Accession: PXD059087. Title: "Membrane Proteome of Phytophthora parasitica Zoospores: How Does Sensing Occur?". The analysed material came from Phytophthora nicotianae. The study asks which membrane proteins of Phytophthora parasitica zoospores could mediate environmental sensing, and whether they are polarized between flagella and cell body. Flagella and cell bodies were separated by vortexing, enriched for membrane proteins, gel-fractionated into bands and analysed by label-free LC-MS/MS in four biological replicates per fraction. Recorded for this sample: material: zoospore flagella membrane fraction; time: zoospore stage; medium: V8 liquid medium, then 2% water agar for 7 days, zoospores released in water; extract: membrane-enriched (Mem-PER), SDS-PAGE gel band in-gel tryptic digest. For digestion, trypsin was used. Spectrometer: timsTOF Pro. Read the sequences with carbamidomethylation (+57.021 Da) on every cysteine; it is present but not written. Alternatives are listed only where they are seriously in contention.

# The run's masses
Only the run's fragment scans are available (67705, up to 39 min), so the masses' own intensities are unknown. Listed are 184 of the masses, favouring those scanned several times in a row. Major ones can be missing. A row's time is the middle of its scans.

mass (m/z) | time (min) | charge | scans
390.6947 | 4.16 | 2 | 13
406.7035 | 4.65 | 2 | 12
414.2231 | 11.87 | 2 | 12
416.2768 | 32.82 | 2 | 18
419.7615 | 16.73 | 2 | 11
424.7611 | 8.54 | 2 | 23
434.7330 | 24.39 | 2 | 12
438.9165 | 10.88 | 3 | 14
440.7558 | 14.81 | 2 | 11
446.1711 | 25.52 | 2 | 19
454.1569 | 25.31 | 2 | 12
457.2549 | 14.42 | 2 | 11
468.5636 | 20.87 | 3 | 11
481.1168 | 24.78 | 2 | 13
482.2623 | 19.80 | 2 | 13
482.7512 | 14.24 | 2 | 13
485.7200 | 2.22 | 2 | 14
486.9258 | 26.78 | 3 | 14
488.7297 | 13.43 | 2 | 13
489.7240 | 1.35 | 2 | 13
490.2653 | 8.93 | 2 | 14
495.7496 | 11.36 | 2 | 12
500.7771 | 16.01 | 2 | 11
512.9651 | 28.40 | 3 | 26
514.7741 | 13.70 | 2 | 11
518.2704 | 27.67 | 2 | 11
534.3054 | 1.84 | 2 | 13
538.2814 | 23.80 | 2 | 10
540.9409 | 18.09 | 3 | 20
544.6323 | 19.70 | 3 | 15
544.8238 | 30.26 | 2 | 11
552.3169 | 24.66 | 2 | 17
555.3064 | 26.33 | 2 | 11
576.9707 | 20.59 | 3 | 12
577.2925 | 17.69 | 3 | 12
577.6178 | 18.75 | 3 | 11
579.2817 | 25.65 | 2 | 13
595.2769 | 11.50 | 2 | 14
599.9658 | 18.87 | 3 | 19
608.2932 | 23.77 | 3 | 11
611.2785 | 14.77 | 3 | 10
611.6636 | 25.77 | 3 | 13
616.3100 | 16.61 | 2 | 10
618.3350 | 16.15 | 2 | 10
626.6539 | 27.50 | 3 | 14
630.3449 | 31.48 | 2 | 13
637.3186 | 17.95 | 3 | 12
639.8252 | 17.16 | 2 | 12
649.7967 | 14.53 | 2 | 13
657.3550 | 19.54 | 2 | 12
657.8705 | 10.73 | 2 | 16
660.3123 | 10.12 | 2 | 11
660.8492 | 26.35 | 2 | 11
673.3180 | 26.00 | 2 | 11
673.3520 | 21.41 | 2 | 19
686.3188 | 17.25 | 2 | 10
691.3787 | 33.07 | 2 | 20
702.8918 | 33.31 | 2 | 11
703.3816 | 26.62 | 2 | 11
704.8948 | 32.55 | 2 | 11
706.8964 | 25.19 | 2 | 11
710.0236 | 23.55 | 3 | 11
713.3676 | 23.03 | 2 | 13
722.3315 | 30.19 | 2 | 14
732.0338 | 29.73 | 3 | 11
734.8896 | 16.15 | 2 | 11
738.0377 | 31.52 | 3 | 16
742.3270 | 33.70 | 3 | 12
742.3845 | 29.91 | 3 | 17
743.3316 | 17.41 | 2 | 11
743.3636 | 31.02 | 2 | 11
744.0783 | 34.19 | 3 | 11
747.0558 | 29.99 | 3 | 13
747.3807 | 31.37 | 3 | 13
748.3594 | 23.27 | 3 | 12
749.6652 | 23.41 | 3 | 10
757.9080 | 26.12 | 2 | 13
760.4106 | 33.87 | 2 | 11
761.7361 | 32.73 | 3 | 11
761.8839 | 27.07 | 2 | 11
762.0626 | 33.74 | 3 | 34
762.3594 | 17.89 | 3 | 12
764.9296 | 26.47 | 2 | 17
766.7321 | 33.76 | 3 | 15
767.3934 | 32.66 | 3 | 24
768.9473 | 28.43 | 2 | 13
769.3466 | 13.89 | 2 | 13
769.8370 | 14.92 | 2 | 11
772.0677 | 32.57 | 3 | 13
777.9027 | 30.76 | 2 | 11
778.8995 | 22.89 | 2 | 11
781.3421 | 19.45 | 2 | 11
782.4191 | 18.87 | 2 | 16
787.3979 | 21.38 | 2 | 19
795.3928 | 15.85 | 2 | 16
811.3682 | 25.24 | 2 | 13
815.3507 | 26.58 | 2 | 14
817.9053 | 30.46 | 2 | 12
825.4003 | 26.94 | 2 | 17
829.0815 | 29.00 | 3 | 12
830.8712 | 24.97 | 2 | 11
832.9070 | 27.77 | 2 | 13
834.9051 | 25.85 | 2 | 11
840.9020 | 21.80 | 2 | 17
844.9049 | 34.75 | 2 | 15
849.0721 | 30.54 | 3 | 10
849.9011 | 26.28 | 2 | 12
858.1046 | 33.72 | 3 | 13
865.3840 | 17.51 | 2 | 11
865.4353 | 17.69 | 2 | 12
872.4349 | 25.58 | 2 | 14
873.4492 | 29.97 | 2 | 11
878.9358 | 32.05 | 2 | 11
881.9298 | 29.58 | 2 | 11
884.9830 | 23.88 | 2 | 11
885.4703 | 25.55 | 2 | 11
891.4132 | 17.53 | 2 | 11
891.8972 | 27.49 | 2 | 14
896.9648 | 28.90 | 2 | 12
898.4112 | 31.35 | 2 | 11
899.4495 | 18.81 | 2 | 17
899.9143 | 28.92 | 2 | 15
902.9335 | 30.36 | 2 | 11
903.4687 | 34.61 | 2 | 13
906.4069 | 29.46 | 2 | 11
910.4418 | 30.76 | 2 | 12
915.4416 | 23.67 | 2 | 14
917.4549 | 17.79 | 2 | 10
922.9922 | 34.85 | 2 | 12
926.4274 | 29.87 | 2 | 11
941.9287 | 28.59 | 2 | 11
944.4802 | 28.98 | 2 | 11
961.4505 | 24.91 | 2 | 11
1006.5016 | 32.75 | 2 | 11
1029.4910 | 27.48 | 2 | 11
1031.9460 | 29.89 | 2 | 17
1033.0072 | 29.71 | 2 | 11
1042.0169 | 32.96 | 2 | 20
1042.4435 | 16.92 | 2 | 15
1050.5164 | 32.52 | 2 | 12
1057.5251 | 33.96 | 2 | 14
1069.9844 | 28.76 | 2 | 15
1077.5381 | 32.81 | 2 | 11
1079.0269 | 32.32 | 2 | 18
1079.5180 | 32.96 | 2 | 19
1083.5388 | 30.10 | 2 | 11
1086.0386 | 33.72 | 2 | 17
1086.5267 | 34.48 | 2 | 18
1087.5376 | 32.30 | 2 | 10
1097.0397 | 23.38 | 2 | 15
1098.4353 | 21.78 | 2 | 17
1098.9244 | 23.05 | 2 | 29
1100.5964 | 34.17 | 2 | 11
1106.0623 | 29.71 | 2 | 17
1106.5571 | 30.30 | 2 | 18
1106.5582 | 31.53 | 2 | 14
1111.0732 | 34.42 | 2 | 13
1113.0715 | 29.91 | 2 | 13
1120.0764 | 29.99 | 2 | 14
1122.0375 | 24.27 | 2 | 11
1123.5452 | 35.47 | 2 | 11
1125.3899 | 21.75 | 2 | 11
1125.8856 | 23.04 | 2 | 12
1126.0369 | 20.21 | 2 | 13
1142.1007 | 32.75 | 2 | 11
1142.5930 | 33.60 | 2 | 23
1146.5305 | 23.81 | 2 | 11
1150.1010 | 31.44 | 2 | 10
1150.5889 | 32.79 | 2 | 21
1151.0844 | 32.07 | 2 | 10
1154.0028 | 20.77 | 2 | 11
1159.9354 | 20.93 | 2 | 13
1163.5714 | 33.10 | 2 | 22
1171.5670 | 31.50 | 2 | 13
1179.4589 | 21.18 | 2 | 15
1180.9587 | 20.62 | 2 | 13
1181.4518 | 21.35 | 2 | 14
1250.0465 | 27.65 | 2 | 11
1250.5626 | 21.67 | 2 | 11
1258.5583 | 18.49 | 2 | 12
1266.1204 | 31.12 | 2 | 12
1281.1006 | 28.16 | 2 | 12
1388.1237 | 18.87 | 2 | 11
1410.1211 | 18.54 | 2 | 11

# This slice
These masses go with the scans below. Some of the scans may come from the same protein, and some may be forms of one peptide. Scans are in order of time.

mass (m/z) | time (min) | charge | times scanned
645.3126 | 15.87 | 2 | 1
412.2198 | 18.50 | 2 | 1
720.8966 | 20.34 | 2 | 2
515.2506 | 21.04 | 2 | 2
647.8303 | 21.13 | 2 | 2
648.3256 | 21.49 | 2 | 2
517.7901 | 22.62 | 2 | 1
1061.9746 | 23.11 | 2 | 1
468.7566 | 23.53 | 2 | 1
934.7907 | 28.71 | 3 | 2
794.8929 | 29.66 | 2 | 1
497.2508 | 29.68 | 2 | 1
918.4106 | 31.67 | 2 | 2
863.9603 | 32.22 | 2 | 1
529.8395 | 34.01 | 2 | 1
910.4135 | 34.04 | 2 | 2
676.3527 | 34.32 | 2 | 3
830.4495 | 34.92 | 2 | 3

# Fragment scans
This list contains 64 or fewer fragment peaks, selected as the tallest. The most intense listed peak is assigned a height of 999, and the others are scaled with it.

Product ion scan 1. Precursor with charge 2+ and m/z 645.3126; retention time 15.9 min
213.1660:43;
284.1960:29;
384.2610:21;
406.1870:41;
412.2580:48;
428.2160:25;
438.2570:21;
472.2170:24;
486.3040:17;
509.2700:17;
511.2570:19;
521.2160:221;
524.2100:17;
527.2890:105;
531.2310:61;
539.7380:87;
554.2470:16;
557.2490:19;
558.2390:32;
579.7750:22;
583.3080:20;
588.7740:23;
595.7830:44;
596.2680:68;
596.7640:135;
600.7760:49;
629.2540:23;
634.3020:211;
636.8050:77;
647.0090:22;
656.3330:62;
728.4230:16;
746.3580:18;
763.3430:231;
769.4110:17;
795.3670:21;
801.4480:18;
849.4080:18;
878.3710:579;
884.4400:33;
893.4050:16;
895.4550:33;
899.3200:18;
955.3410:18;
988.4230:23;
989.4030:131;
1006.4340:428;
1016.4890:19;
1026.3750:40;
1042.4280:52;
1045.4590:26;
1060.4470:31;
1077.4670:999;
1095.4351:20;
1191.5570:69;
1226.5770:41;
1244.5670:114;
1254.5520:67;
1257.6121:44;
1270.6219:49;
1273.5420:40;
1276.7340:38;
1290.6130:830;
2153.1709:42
Best candidate: VLAQDEIDACR
Conf.: secure, 99%
Identified fragments: y9 at 1077.4670, y7 at 878.3710, y8 at 1006.4340, y6 at 763.3430, y4 at 521.2160, y5 at 634.3020, y8-NH3 at 989.4030, b5 at 527.2890, parent-NH3 2+ at 636.8050, b6 at 656.3330, b4 at 412.2580, y10 2+ at 595.7830, y3 at 406.1870, b8 at 884.4400, y9-NH3 at 1060.4470, b3 at 284.1960, internal LAQD at 428.2160, y8-H2O at 988.4230, a4 at 384.2610, b5-H2O at 509.2700, b7 at 769.4110

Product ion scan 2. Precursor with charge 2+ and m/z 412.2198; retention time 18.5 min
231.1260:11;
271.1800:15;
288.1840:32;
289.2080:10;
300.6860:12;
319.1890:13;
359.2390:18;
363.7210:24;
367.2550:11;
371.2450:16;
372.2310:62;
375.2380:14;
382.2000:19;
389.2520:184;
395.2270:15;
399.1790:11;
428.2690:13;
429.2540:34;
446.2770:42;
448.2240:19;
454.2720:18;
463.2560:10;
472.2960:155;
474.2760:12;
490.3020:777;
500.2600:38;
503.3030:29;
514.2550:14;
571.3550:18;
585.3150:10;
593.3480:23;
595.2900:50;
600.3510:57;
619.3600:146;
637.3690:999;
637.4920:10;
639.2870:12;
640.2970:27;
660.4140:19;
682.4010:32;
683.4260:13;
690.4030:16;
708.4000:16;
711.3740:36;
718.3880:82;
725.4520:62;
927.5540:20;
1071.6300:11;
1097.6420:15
Best candidate: DAFTTLR
Conf.: probable, 95%
Identified fragments: y5 at 637.3690, y4 at 490.3020, y3 at 389.2520, y4-H2O at 472.2960, y5-H2O at 619.3600, y3-NH3 at 372.2310, y3-H2O at 371.2450, y6 at 708.4000, y6-H2O at 690.4030, y2-NH3 at 271.1800, y5 2+ at 319.1890, internal FTTL at 463.2560

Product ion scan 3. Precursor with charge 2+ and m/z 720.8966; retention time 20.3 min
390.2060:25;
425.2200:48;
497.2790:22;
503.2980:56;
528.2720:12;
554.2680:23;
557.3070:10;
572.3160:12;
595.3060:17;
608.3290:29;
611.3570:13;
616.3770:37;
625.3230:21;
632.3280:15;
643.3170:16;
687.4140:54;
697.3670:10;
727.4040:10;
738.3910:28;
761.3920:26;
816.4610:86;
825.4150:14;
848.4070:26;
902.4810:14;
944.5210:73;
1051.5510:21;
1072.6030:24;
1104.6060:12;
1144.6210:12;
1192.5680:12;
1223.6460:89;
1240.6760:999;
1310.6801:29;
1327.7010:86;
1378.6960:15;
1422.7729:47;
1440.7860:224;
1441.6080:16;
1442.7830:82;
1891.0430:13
Best candidate: LSPAQQEAILTNR
Conf.: secure, 99%
Identified fragments: y11 at 1240.6760, parent at 1440.7860, y11-NH3 at 1223.6460, y7 at 816.4610, y12 at 1327.7010, y8 at 944.5210, y4 at 503.2980, y6 at 687.4140, y5 at 616.3770, y12-NH3 at 1310.6801, y3 at 390.2060, b5 at 497.2790, b6 at 625.3230, b8 at 825.4150, y10 2+ at 572.3160, y9-NH3 2+ at 528.2720

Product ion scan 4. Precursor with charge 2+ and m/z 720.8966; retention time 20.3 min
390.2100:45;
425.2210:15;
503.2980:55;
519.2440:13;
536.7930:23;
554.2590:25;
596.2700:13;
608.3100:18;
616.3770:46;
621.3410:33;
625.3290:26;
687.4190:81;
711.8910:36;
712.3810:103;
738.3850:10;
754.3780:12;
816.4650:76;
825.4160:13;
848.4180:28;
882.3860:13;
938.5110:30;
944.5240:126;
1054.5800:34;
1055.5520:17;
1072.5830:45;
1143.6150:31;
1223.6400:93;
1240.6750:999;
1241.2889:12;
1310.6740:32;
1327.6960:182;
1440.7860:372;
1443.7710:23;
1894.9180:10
The same precursor as scan 3 and at about the same time. Recurring here: scan 3's y3, y4, y5, y6, y7, y8, y11 and y12.
Best candidate: LSPAQQEAILTNR
Conf.: secure, 99%
Identified fragments: y11 at 1240.6750, parent at 1440.7860, y12 at 1327.6960, y8 at 944.5240, parent-NH3 2+ at 712.3810, y11-NH3 at 1223.6400, y6 at 687.4190, y7 at 816.4650, y4 at 503.2980, y5 at 616.3770, y3 at 390.2100, y9 at 1072.5830, parent-H2O 2+ at 711.8910, y9-H2O at 1054.5800, y12-NH3 at 1310.6740, y10 at 1143.6150, b9 at 938.5110, b6 at 625.3290, internal PAQQE at 554.2590, y9 2+ at 536.7930, b6-NH3 at 608.3100, y9-NH3 at 1055.5520, b8 at 825.4160, b7 at 754.3780

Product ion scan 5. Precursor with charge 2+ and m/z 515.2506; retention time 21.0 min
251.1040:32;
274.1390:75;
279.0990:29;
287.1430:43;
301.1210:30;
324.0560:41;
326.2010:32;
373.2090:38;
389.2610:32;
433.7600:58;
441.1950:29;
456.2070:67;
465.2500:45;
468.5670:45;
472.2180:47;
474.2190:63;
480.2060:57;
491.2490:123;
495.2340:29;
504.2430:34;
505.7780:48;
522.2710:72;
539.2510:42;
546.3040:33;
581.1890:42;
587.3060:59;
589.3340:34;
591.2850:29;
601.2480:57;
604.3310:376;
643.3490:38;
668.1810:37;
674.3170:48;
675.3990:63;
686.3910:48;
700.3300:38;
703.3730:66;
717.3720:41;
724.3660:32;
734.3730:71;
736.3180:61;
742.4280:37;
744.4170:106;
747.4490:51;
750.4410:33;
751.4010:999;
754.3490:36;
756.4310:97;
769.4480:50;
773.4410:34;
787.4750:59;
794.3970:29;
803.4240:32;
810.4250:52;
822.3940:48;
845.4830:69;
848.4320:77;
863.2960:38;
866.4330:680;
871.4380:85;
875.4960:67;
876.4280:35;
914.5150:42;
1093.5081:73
Best candidate: YDFLNTEK
Conf.: secure, 99%
Identified fragments: y6 at 751.4010, y7 at 866.4330, y5 at 604.3310, y4 at 491.2490, y7-H2O at 848.4320, y6-NH3 at 734.3730, y4-NH3 at 474.2190, b6-H2O at 736.3180, y5-NH3 at 587.3060, b4 at 539.2510, b6 at 754.3490, a2 at 251.1040, b2 at 279.0990

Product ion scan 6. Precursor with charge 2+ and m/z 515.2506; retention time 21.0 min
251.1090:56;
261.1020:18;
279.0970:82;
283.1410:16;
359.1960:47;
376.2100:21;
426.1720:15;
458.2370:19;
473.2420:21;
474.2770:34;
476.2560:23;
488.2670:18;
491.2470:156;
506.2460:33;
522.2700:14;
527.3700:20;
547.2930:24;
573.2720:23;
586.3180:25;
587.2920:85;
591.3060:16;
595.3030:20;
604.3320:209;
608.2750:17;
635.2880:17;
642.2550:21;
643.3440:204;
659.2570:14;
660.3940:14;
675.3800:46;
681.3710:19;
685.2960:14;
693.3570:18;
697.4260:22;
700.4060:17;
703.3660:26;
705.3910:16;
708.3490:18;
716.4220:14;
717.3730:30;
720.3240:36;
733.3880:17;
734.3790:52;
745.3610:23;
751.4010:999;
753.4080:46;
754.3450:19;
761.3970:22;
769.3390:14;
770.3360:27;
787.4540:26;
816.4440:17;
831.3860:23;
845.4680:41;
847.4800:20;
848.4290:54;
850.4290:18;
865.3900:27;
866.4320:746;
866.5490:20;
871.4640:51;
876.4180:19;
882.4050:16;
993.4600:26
The same precursor as scan 5 and at about the same time. Recurring here: scan 5's b2, b6, y4, y5, y6 and y7.
Best candidate: YDFLNTEK
Conf.: secure, 99%
Identified fragments: y6 at 751.4010, y7 at 866.4320, y5 at 604.3320, y4 at 491.2470, b2 at 279.0970, y7-H2O at 848.4290, y6-NH3 at 734.3790, y3-H2O at 359.1960, parent-H2O 2+ at 506.2460, y5-H2O at 586.3180, internal FLNT at 476.2560, y6 2+ at 376.2100, y4-H2O at 473.2420, b6 at 754.3450, b5-H2O at 635.2880, y6-H2O at 733.3880, b3 at 426.1720

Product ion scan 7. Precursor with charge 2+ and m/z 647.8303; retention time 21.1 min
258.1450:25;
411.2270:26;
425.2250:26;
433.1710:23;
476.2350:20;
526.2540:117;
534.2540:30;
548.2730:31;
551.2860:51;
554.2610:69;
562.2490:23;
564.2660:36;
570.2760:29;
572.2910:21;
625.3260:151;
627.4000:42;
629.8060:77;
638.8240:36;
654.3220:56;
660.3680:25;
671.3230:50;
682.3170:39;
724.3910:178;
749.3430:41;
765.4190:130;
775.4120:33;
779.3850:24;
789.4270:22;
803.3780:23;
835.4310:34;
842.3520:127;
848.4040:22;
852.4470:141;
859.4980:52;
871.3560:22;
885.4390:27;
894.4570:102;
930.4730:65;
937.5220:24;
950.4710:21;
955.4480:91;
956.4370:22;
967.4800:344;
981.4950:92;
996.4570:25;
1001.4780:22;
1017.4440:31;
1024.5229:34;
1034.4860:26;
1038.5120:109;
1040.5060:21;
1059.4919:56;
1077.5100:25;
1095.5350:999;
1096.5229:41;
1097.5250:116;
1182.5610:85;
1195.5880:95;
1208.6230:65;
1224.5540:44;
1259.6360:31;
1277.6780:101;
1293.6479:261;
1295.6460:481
Best candidate: VVDSETIQEFK
Conf.: probable, 90%
Identified fragments: y6 at 765.4190, y7 at 894.4570, y10 at 1195.5880, y8 at 981.4950, y4 at 551.2860, y9 at 1096.5229, parent-H2O 2+ at 638.8240, y4-NH3 at 534.2540, b9 at 1001.4780
Probably co-isolated: SLGADQVVDYTK, charge 2, m/z 648.33; its peaks: b3 at 258.1450, y3 at 411.2270, y4 at 526.2540, y5 at 625.3260, y6 at 724.3910, y7 at 852.4470, b9 at 885.4390, y8 at 967.4800, y9 at 1038.5120, y10 at 1095.5350, y11 at 1208.6230

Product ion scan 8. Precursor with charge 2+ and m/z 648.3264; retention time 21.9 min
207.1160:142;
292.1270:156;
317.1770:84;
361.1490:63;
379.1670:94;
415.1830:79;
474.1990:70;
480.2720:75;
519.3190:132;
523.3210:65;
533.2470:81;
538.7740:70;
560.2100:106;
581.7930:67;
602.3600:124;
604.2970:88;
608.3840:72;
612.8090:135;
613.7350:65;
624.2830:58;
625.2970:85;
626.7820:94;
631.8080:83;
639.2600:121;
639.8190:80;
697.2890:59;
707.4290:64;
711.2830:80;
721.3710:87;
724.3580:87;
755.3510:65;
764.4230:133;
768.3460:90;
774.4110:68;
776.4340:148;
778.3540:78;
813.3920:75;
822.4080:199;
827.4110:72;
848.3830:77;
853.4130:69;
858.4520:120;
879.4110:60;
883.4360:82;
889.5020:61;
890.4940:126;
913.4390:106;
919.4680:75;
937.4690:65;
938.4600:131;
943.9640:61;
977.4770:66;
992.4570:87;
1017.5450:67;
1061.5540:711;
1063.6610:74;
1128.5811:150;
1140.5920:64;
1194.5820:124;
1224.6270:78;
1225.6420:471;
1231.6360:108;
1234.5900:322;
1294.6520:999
Best candidate: AYGDLQEAISTK
Conf.: secure, 99%
Identified fragments: y10 at 1061.5540, b3 at 292.1270, y7 at 776.4340, a2 at 207.1160, y11 2+ at 612.8090, y5 at 519.3190, y11-NH3 2+ at 604.2970, y3-H2O at 317.1770, parent-NH3 2+ at 639.8190, y11 at 1224.6270, b8 at 848.3830, y8 at 889.5020

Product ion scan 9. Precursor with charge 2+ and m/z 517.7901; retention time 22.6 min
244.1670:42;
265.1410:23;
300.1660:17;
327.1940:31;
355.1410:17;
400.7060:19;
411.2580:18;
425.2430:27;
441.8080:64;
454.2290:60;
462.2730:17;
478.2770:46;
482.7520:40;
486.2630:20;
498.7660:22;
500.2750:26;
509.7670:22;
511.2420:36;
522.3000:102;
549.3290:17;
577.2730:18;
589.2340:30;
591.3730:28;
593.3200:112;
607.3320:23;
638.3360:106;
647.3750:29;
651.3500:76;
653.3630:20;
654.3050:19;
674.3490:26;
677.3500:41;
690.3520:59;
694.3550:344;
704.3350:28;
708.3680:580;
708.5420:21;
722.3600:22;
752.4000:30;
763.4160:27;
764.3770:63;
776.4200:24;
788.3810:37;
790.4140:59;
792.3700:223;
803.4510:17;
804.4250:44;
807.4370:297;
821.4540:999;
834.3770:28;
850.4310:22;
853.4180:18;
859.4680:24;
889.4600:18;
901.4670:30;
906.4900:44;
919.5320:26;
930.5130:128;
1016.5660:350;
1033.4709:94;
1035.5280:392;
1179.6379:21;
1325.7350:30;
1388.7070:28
Best candidate: unassigned

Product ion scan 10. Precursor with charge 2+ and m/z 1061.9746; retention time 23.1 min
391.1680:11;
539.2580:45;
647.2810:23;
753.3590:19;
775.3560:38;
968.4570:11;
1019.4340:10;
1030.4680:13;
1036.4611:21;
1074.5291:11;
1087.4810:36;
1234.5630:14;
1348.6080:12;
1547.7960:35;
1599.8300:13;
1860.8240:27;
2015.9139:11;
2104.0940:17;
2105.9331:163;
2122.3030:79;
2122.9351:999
Best candidate: FDQQQQNFGNYDVNYSR
Conf.: probable, 90%
Identified fragments: parent at 2122.9351, y4 at 539.2580, b6 at 775.3560, y9 at 1087.4810, y15 at 1860.8240, b5 at 647.2810, b8 at 1036.4611, y6 at 753.3590, y10 at 1234.5630, y8 at 1030.4680, y11 at 1348.6080, b3 at 391.1680, b8-NH3 at 1019.4340

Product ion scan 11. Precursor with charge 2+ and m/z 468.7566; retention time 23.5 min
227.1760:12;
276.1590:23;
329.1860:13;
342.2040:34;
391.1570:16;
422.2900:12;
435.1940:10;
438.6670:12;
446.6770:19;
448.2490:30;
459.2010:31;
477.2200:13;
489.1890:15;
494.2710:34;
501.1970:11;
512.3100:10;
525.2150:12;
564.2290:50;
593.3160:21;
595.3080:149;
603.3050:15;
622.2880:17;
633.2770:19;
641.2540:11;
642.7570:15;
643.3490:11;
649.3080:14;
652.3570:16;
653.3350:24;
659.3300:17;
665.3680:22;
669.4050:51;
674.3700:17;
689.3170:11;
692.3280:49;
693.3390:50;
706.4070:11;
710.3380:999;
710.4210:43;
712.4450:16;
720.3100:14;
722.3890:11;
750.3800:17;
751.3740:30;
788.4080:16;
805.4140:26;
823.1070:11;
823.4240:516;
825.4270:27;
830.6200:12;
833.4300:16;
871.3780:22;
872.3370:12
Best candidate: LLDFDSVK
Conf.: favoured, 80%
Identified fragments: y6 at 710.3380, y7 at 823.4240, y5 at 595.3080, y6-H2O at 692.3280, b3 at 342.2040, y7-H2O at 805.4140, b2 at 227.1760

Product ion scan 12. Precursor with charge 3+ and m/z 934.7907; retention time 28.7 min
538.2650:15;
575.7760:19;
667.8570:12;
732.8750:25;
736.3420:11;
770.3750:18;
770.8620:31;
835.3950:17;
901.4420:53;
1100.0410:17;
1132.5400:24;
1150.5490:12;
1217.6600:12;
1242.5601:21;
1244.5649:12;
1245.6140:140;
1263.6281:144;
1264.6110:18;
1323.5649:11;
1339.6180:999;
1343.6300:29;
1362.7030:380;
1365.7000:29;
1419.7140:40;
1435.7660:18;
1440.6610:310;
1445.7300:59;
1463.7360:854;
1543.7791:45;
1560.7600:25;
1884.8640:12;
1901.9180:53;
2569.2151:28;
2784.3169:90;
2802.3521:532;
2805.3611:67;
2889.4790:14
Best candidate: DSVVHAPEDVTLVTPPDEPAEQGNASK
Conf.: probable, 90%
Identified fragments: y13 at 1339.6180, b14 at 1463.7360, parent at 2802.3521, b13 at 1362.7030, y14 at 1440.6610, b12 at 1263.6281, b12-H2O at 1245.6140, b14-H2O at 1445.7300, b18 at 1901.9180, y9 at 901.4420, b25 at 2569.2151, b15 at 1560.7600, b11-H2O at 1132.5400, y12 at 1242.5601, b11 2+ at 575.7760, y15 2+ at 770.3750, b8 at 835.3950, b21 2+ at 1100.0410, b5 at 538.2650, b11 at 1150.5490

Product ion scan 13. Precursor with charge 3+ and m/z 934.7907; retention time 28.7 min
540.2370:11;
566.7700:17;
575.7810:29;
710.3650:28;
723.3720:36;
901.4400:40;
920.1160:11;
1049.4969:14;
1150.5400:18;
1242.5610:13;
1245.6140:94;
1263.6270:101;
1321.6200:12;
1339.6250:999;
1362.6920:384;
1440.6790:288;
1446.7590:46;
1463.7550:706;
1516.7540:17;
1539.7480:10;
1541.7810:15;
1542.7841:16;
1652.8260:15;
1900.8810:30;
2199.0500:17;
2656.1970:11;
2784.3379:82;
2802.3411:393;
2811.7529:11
The same precursor as scan 12 and at about the same time. Recurring here: scan 12's b11 2+, b12, b13, b14, y9, y12, y13 and y14.
Best candidate: DSVVHAPEDVTLVTPPDEPAEQGNASK
Conf.: probable, 90%
Identified fragments: y13 at 1339.6250, b14 at 1463.7550, parent at 2802.3411, b13 at 1362.6920, y14 at 1440.6790, b12 at 1263.6270, b12-H2O at 1245.6140, y9 at 901.4400, b14-H2O 2+ at 723.3720, b11 2+ at 575.7810, b11 at 1150.5400, b11-H2O 2+ at 566.7700, b21 at 2199.0500, b15-H2O at 1542.7841, y16 at 1652.8260, b10 at 1049.4969, y12 at 1242.5610, y13-H2O at 1321.6200, b26 at 2656.1970, y15 at 1539.7480

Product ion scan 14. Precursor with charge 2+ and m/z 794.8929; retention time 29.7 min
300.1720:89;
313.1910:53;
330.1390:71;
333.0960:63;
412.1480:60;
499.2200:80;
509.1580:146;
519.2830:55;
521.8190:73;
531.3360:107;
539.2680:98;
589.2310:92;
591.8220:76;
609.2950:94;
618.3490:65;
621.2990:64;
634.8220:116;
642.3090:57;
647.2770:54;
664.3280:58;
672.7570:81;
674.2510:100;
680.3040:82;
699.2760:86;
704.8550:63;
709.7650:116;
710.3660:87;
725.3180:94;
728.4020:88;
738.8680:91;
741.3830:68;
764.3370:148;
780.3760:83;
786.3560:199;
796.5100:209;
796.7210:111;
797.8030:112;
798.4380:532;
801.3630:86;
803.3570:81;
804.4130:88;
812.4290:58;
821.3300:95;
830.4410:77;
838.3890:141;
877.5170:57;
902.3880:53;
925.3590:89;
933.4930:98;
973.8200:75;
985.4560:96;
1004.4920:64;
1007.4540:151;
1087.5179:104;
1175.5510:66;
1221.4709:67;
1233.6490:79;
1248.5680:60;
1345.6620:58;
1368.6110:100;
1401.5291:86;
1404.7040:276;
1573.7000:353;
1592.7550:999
Best candidate: none found

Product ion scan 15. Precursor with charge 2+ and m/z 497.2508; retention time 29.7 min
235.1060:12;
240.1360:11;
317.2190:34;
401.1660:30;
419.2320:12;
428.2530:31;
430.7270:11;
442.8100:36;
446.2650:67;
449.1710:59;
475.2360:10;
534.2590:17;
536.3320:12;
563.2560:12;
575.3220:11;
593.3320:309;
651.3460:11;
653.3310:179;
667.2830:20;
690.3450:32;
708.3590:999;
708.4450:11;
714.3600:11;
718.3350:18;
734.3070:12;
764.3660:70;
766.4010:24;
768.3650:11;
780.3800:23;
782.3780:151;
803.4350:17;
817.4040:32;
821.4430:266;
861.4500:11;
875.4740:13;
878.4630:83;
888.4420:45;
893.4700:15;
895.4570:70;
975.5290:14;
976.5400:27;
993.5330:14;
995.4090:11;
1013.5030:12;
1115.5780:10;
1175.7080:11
Best candidate: DGLDFEGLK
Conf.: secure, 99%
Identified fragments: y6 at 708.3590, y5 at 593.3320, y7 at 821.4430, y8 at 878.4630, y4 at 446.2650, internal DFEG at 449.1710, y3 at 317.2190, y6-H2O at 690.3450, y4-H2O at 428.2530, b4 at 401.1660, y7-H2O at 803.4350, b7 at 734.3070, y5-H2O at 575.3220, y8-H2O 2+ at 430.7270

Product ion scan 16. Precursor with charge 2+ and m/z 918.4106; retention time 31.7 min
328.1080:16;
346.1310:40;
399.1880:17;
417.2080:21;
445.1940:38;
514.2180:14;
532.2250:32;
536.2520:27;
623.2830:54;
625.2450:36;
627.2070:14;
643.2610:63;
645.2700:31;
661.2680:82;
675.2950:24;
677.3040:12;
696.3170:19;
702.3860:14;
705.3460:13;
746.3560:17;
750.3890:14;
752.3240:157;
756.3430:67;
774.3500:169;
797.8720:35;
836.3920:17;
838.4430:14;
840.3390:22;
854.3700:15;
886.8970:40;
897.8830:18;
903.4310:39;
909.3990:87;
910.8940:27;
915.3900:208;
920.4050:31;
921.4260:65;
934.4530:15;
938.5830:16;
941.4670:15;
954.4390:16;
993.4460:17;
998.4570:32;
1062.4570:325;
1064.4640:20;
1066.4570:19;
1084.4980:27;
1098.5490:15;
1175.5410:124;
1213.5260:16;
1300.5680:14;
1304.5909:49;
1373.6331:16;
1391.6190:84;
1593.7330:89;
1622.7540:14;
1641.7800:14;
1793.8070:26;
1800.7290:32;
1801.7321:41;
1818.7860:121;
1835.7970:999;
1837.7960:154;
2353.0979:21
Best candidate: ETDVSEIFYESDM[+15.9949]VR
Conf.: secure, 99%
Identified fragments: parent at 1835.7970, y8 at 1062.4570, y7 at 915.3900, b7 at 774.3500, y6 at 752.3240, y9 at 1175.5410, parent-H2O 2+ at 909.3990, y11 at 1391.6190, b6 at 661.2680, b7-H2O at 756.3430, b8 at 921.4260, b6-H2O at 643.2610, y5 at 623.2830, y10 at 1304.5909, b3 at 346.1310, b4 at 445.1940, y8-CH4SO at 998.4570, b5 at 532.2250, b9 at 1084.4980, y4 at 536.2520, y11 2+ at 696.3170, a7 at 746.3560, b10 at 1213.5260, b5-H2O at 514.2180, b11 at 1300.5680

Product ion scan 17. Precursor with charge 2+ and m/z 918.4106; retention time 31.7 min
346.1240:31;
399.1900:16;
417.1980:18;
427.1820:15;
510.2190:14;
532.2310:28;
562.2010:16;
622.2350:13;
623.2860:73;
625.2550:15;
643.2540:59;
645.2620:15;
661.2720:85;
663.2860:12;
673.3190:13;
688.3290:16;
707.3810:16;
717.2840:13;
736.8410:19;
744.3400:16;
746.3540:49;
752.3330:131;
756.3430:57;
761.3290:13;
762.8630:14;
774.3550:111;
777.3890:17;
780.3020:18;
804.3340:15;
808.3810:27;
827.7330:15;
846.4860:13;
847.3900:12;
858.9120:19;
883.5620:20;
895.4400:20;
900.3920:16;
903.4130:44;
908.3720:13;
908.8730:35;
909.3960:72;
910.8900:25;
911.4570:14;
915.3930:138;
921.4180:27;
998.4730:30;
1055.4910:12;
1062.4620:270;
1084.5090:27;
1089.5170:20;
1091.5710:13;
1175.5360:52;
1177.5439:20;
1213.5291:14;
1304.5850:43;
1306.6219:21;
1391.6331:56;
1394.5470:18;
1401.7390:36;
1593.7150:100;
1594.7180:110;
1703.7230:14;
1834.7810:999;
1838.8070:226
Same precursor as scan 16 and at about the same time. The peaks in common include scan 16's b10, y5, y6, y7, y8, y9, y10 and y11.
Best candidate: ETDVSEIFYESDM[+15.9949]VR
Conf.: secure, 99%
Identified fragments: y8 at 1062.4620, y7 at 915.3930, y6 at 752.3330, b7 at 774.3550, b6 at 661.2720, y5 at 623.2860, parent-H2O 2+ at 909.3960, b6-H2O at 643.2540, b7-H2O at 756.3430, y11 at 1391.6331, y9 at 1175.5360, b8-H2O at 903.4130, y10 at 1304.5850, b3 at 346.1240, b5 at 532.2310, b8 at 921.4180, b9 at 1084.5090, y12-H2O 2+ at 736.8410, y6-CH4SO at 688.3290, b4-H2O at 427.1820, b10 at 1213.5291

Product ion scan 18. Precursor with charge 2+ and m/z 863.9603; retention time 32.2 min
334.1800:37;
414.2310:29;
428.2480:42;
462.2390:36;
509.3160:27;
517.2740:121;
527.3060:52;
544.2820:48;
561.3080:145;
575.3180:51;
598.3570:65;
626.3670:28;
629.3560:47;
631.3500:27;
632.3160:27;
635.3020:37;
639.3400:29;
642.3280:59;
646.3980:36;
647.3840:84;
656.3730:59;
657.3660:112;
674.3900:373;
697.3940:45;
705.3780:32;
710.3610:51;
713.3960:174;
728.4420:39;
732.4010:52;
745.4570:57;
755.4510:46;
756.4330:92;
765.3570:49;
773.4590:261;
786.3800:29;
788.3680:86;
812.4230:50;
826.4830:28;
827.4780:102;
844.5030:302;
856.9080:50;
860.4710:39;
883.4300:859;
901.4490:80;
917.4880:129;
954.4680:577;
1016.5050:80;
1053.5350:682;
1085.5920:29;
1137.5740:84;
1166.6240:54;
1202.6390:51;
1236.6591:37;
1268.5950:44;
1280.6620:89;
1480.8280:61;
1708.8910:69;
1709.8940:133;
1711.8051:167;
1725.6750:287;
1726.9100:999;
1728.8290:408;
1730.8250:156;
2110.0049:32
Best candidate: VFSLNIVAPQGEEAPR
Conf.: probable, 90%
Identified fragments: parent at 1726.9100, y8 at 883.4300, y10 at 1053.5350, y9 at 954.4680, b6 at 674.3900, b8 at 844.5030, b7 at 773.4590, b5 at 561.3080, b6-NH3 at 657.3660, b8-NH3 at 827.4780, b7-NH3 at 756.4330, y12 at 1280.6620, b6-H2O at 656.3730, y11 at 1166.6240, b5-NH3 at 544.2820, b7-H2O at 755.4510, b3 at 334.1800, a6 at 646.3980, internal FSLN at 462.2390, y7 at 786.3800, b8-H2O at 826.4830, y12-NH3 2+ at 632.3160

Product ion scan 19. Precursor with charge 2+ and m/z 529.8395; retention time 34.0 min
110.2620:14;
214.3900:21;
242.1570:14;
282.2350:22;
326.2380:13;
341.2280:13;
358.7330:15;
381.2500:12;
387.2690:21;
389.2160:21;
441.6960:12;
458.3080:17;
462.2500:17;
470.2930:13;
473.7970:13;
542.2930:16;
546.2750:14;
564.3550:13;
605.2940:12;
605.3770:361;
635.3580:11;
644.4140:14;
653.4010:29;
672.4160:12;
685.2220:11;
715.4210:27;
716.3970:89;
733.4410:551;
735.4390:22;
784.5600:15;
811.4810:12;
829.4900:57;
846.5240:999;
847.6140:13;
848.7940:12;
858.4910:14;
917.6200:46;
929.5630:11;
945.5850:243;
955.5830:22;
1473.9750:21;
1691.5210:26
Best candidate: IVLQFALVR
Conf.: secure, 99%
Identified fragments: y7 at 846.5240, y6 at 733.4410, y5 at 605.3770, y8 at 945.5850, y6-NH3 at 716.3970, y7-NH3 at 829.4900, y3 at 387.2690, internal LQF at 389.2160, y4 at 458.3080, a6 at 644.4140, b3 at 326.2380, b6 at 672.4160

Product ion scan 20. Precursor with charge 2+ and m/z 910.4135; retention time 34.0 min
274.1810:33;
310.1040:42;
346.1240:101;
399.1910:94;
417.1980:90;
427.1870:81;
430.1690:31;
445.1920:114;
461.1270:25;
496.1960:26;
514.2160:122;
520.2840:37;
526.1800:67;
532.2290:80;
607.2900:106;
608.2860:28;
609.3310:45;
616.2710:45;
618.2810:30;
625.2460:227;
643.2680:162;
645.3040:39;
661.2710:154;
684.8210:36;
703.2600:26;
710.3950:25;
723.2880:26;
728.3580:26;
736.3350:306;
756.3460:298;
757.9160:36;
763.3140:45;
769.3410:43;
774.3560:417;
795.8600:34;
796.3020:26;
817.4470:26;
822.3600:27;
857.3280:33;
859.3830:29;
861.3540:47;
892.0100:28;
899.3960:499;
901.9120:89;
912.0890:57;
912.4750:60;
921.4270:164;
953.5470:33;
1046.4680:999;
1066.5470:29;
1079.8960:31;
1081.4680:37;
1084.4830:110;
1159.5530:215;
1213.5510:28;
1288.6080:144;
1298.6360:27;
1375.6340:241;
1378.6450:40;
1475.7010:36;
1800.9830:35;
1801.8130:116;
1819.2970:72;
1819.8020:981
Relative to scan 16, the neutral mass is about 15.99 Da lighter. The peaks in common include scan 16's b3, b4, b5, b6, b7, b8 and b9. Moved by the same mass: scan 16's y5 to 607.2900, y6 to 736.3350, y7 to 899.3960, y8 to 1046.4680, y9 to 1159.5530.
Best candidate: ETDVSEIFYESDMVR
Conf.: secure, 99%
Identified fragments: y8 at 1046.4680, y7 at 899.3960, b7 at 774.3560, y6 at 736.3350, b7-H2O at 756.3460, y11 at 1375.6340, y9 at 1159.5530, b8 at 921.4270, b6-H2O at 643.2680, b6 at 661.2710, y10 at 1288.6080, b5-H2O at 514.2160, b4 at 445.1920, b9 at 1084.4830, y5 at 607.2900, b3 at 346.1240, a4 at 417.1980, b4-H2O at 427.1870, b5 at 532.2290

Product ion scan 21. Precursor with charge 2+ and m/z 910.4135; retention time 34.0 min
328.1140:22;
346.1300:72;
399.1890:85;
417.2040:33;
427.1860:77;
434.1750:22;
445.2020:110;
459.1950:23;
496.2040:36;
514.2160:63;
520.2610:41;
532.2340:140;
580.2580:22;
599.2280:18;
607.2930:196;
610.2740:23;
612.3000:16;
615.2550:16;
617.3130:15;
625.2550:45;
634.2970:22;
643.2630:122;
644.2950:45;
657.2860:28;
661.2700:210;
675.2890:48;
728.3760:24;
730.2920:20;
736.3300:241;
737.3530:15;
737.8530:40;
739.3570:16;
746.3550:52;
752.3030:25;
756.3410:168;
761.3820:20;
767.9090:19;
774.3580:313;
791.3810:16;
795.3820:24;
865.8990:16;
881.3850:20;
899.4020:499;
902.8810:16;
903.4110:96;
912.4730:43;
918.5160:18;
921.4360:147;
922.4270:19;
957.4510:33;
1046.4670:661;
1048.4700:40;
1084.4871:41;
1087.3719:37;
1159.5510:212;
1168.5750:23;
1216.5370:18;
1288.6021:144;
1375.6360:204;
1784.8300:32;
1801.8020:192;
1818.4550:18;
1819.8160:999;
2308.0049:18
Same precursor as scan 20 and at about the same time. Shared peaks include scan 20's b9, y5, y6, y7, y8, y9, y10 and y11.
Best candidate: ETDVSEIFYESDMVR
Conf.: secure, 99%
Identified fragments: parent at 1819.8160, y8 at 1046.4670, y7 at 899.4020, b7 at 774.3580, y6 at 736.3300, y9 at 1159.5510, b6 at 661.2700, y11 at 1375.6360, y5 at 607.2930, b7-H2O at 756.3410, b8 at 921.4360, y10 at 1288.6021, b5 at 532.2340, b6-H2O at 643.2630, b4 at 445.2020, b8-H2O at 903.4110, b4-H2O at 427.1860, b3 at 346.1300, b5-H2O at 514.2160, b9 at 1084.4871, y4 at 520.2610, y12 2+ at 737.8530, a4 at 417.2040, y13 2+ at 795.3820, b3-H2O at 328.1140, y7-H2O at 881.3850

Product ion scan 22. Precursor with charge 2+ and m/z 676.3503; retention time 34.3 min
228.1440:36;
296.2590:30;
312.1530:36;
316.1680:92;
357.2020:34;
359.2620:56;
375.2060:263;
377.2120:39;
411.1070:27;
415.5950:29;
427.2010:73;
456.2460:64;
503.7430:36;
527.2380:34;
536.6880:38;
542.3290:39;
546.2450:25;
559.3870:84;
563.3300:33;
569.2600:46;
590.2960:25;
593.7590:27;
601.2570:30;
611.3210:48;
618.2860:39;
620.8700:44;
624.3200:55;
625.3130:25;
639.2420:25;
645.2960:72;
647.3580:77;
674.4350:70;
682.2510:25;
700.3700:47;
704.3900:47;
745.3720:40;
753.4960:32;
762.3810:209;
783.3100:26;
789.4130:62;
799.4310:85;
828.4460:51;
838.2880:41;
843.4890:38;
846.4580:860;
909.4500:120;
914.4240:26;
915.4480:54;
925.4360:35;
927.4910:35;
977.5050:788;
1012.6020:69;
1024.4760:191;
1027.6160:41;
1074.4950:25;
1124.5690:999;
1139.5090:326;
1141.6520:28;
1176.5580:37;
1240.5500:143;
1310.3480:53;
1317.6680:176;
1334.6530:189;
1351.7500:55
Best candidate: NLFMGDDSLVLK
Conf.: probable, 85%
Identified fragments: y10 at 1124.5690, y8 at 846.4580, y9 at 977.5050, b3 at 375.2060, y5 at 559.3870, y3 at 359.2620, y8-H2O at 828.4460, b10-H2O at 1074.4950, b5-NH3 at 546.2450

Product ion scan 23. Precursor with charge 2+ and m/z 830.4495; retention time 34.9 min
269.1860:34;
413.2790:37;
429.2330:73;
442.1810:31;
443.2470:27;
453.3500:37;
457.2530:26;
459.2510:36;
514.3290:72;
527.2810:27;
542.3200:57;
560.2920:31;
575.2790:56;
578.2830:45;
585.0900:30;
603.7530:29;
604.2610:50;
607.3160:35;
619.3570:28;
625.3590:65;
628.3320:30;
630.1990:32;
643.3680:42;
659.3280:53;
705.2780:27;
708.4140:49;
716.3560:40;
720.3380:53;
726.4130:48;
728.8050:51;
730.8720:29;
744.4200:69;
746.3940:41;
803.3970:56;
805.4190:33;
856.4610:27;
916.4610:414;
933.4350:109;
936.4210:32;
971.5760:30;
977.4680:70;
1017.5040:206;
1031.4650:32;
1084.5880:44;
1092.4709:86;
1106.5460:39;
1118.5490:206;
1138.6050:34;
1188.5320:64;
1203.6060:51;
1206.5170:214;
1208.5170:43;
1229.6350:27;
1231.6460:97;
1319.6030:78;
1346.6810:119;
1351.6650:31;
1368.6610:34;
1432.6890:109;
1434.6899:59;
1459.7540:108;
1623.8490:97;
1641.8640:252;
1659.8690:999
Best candidate: no reliable match

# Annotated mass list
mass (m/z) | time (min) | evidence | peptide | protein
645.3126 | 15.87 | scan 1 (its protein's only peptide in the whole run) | VLAQDEIDACR | Calmodulin (W2LZP5) (rests on one peptide)
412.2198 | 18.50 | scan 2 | DAFTTLR | Calcium-binding protein CML22 (W2II29)
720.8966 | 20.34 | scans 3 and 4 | LSPAQQEAILTNR | Signal recognition particle subunit SRP72 (W2JNI0)
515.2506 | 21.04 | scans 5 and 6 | YDFLNTEK | Signal recognition particle subunit SRP72 (W2JNI0)
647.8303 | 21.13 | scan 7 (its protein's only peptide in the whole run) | VVDSETIQEFK | Replication factor A protein 3 (W2I0H0) (rests on one peptide)
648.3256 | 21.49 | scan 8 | AYGDLQEAISTK | Thioredoxin protein 1 (W2P0W7)
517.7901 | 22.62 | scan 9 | unlabelled | -
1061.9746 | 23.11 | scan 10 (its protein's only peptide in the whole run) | FDQQQQNFGNYDVNYSR | RxLR effector protein (W2LVA2) (rests on one peptide)
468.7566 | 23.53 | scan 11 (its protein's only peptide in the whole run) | LLDFDSVK (uncertain) | Uncharacterized protein (W2M406), if the peptide is right (rests on one peptide)
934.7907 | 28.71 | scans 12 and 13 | DSVVHAPEDVTLVTPPDEPAEQGNASK | Calcium-binding protein CML22 (W2II29)
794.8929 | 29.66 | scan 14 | unlabelled | -
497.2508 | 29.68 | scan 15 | DGLDFEGLK | Calcium-binding protein CML22 (W2II29)
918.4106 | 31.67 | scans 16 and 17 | ETDVSEIFYESDM[+15.9949]VR | Calcium-binding protein CML22 (W2II29)
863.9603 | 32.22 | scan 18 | VFSLNIVAPQGEEAPR | Thioredoxin protein 1 (W2P0W7)
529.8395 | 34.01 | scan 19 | IVLQFALVR | Calcium-binding protein CML22 (W2II29)
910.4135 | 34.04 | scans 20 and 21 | ETDVSEIFYESDMVR | Calcium-binding protein CML22 (W2II29)
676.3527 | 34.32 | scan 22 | NLFMGDDSLVLK | Thioredoxin protein 1 (W2P0W7)
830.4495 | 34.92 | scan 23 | unlabelled | -

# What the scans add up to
- Scans 2, 12, 13, 15, 16, 17, 19, 20 and 21: 5 peptides of Calcium-binding protein CML22 (AM587_10003260, W2II29). These scans cover residues 81-96, 108-116, 128-142 and 172-198 of its 292 residues.
- Scans 3, 4, 5 and 6: 2 peptides of Signal recognition particle subunit SRP72 (L916_02336, W2JNI0). These scans cover residues 71-78 and 293-305 of its 655 residues.
- Scans 8, 18 and 22: 3 peptides of Thioredoxin protein 1 (AM587_10001928, W2P0W7). These scans cover residues 12-23, 38-49 and 68-83 of its 173 residues.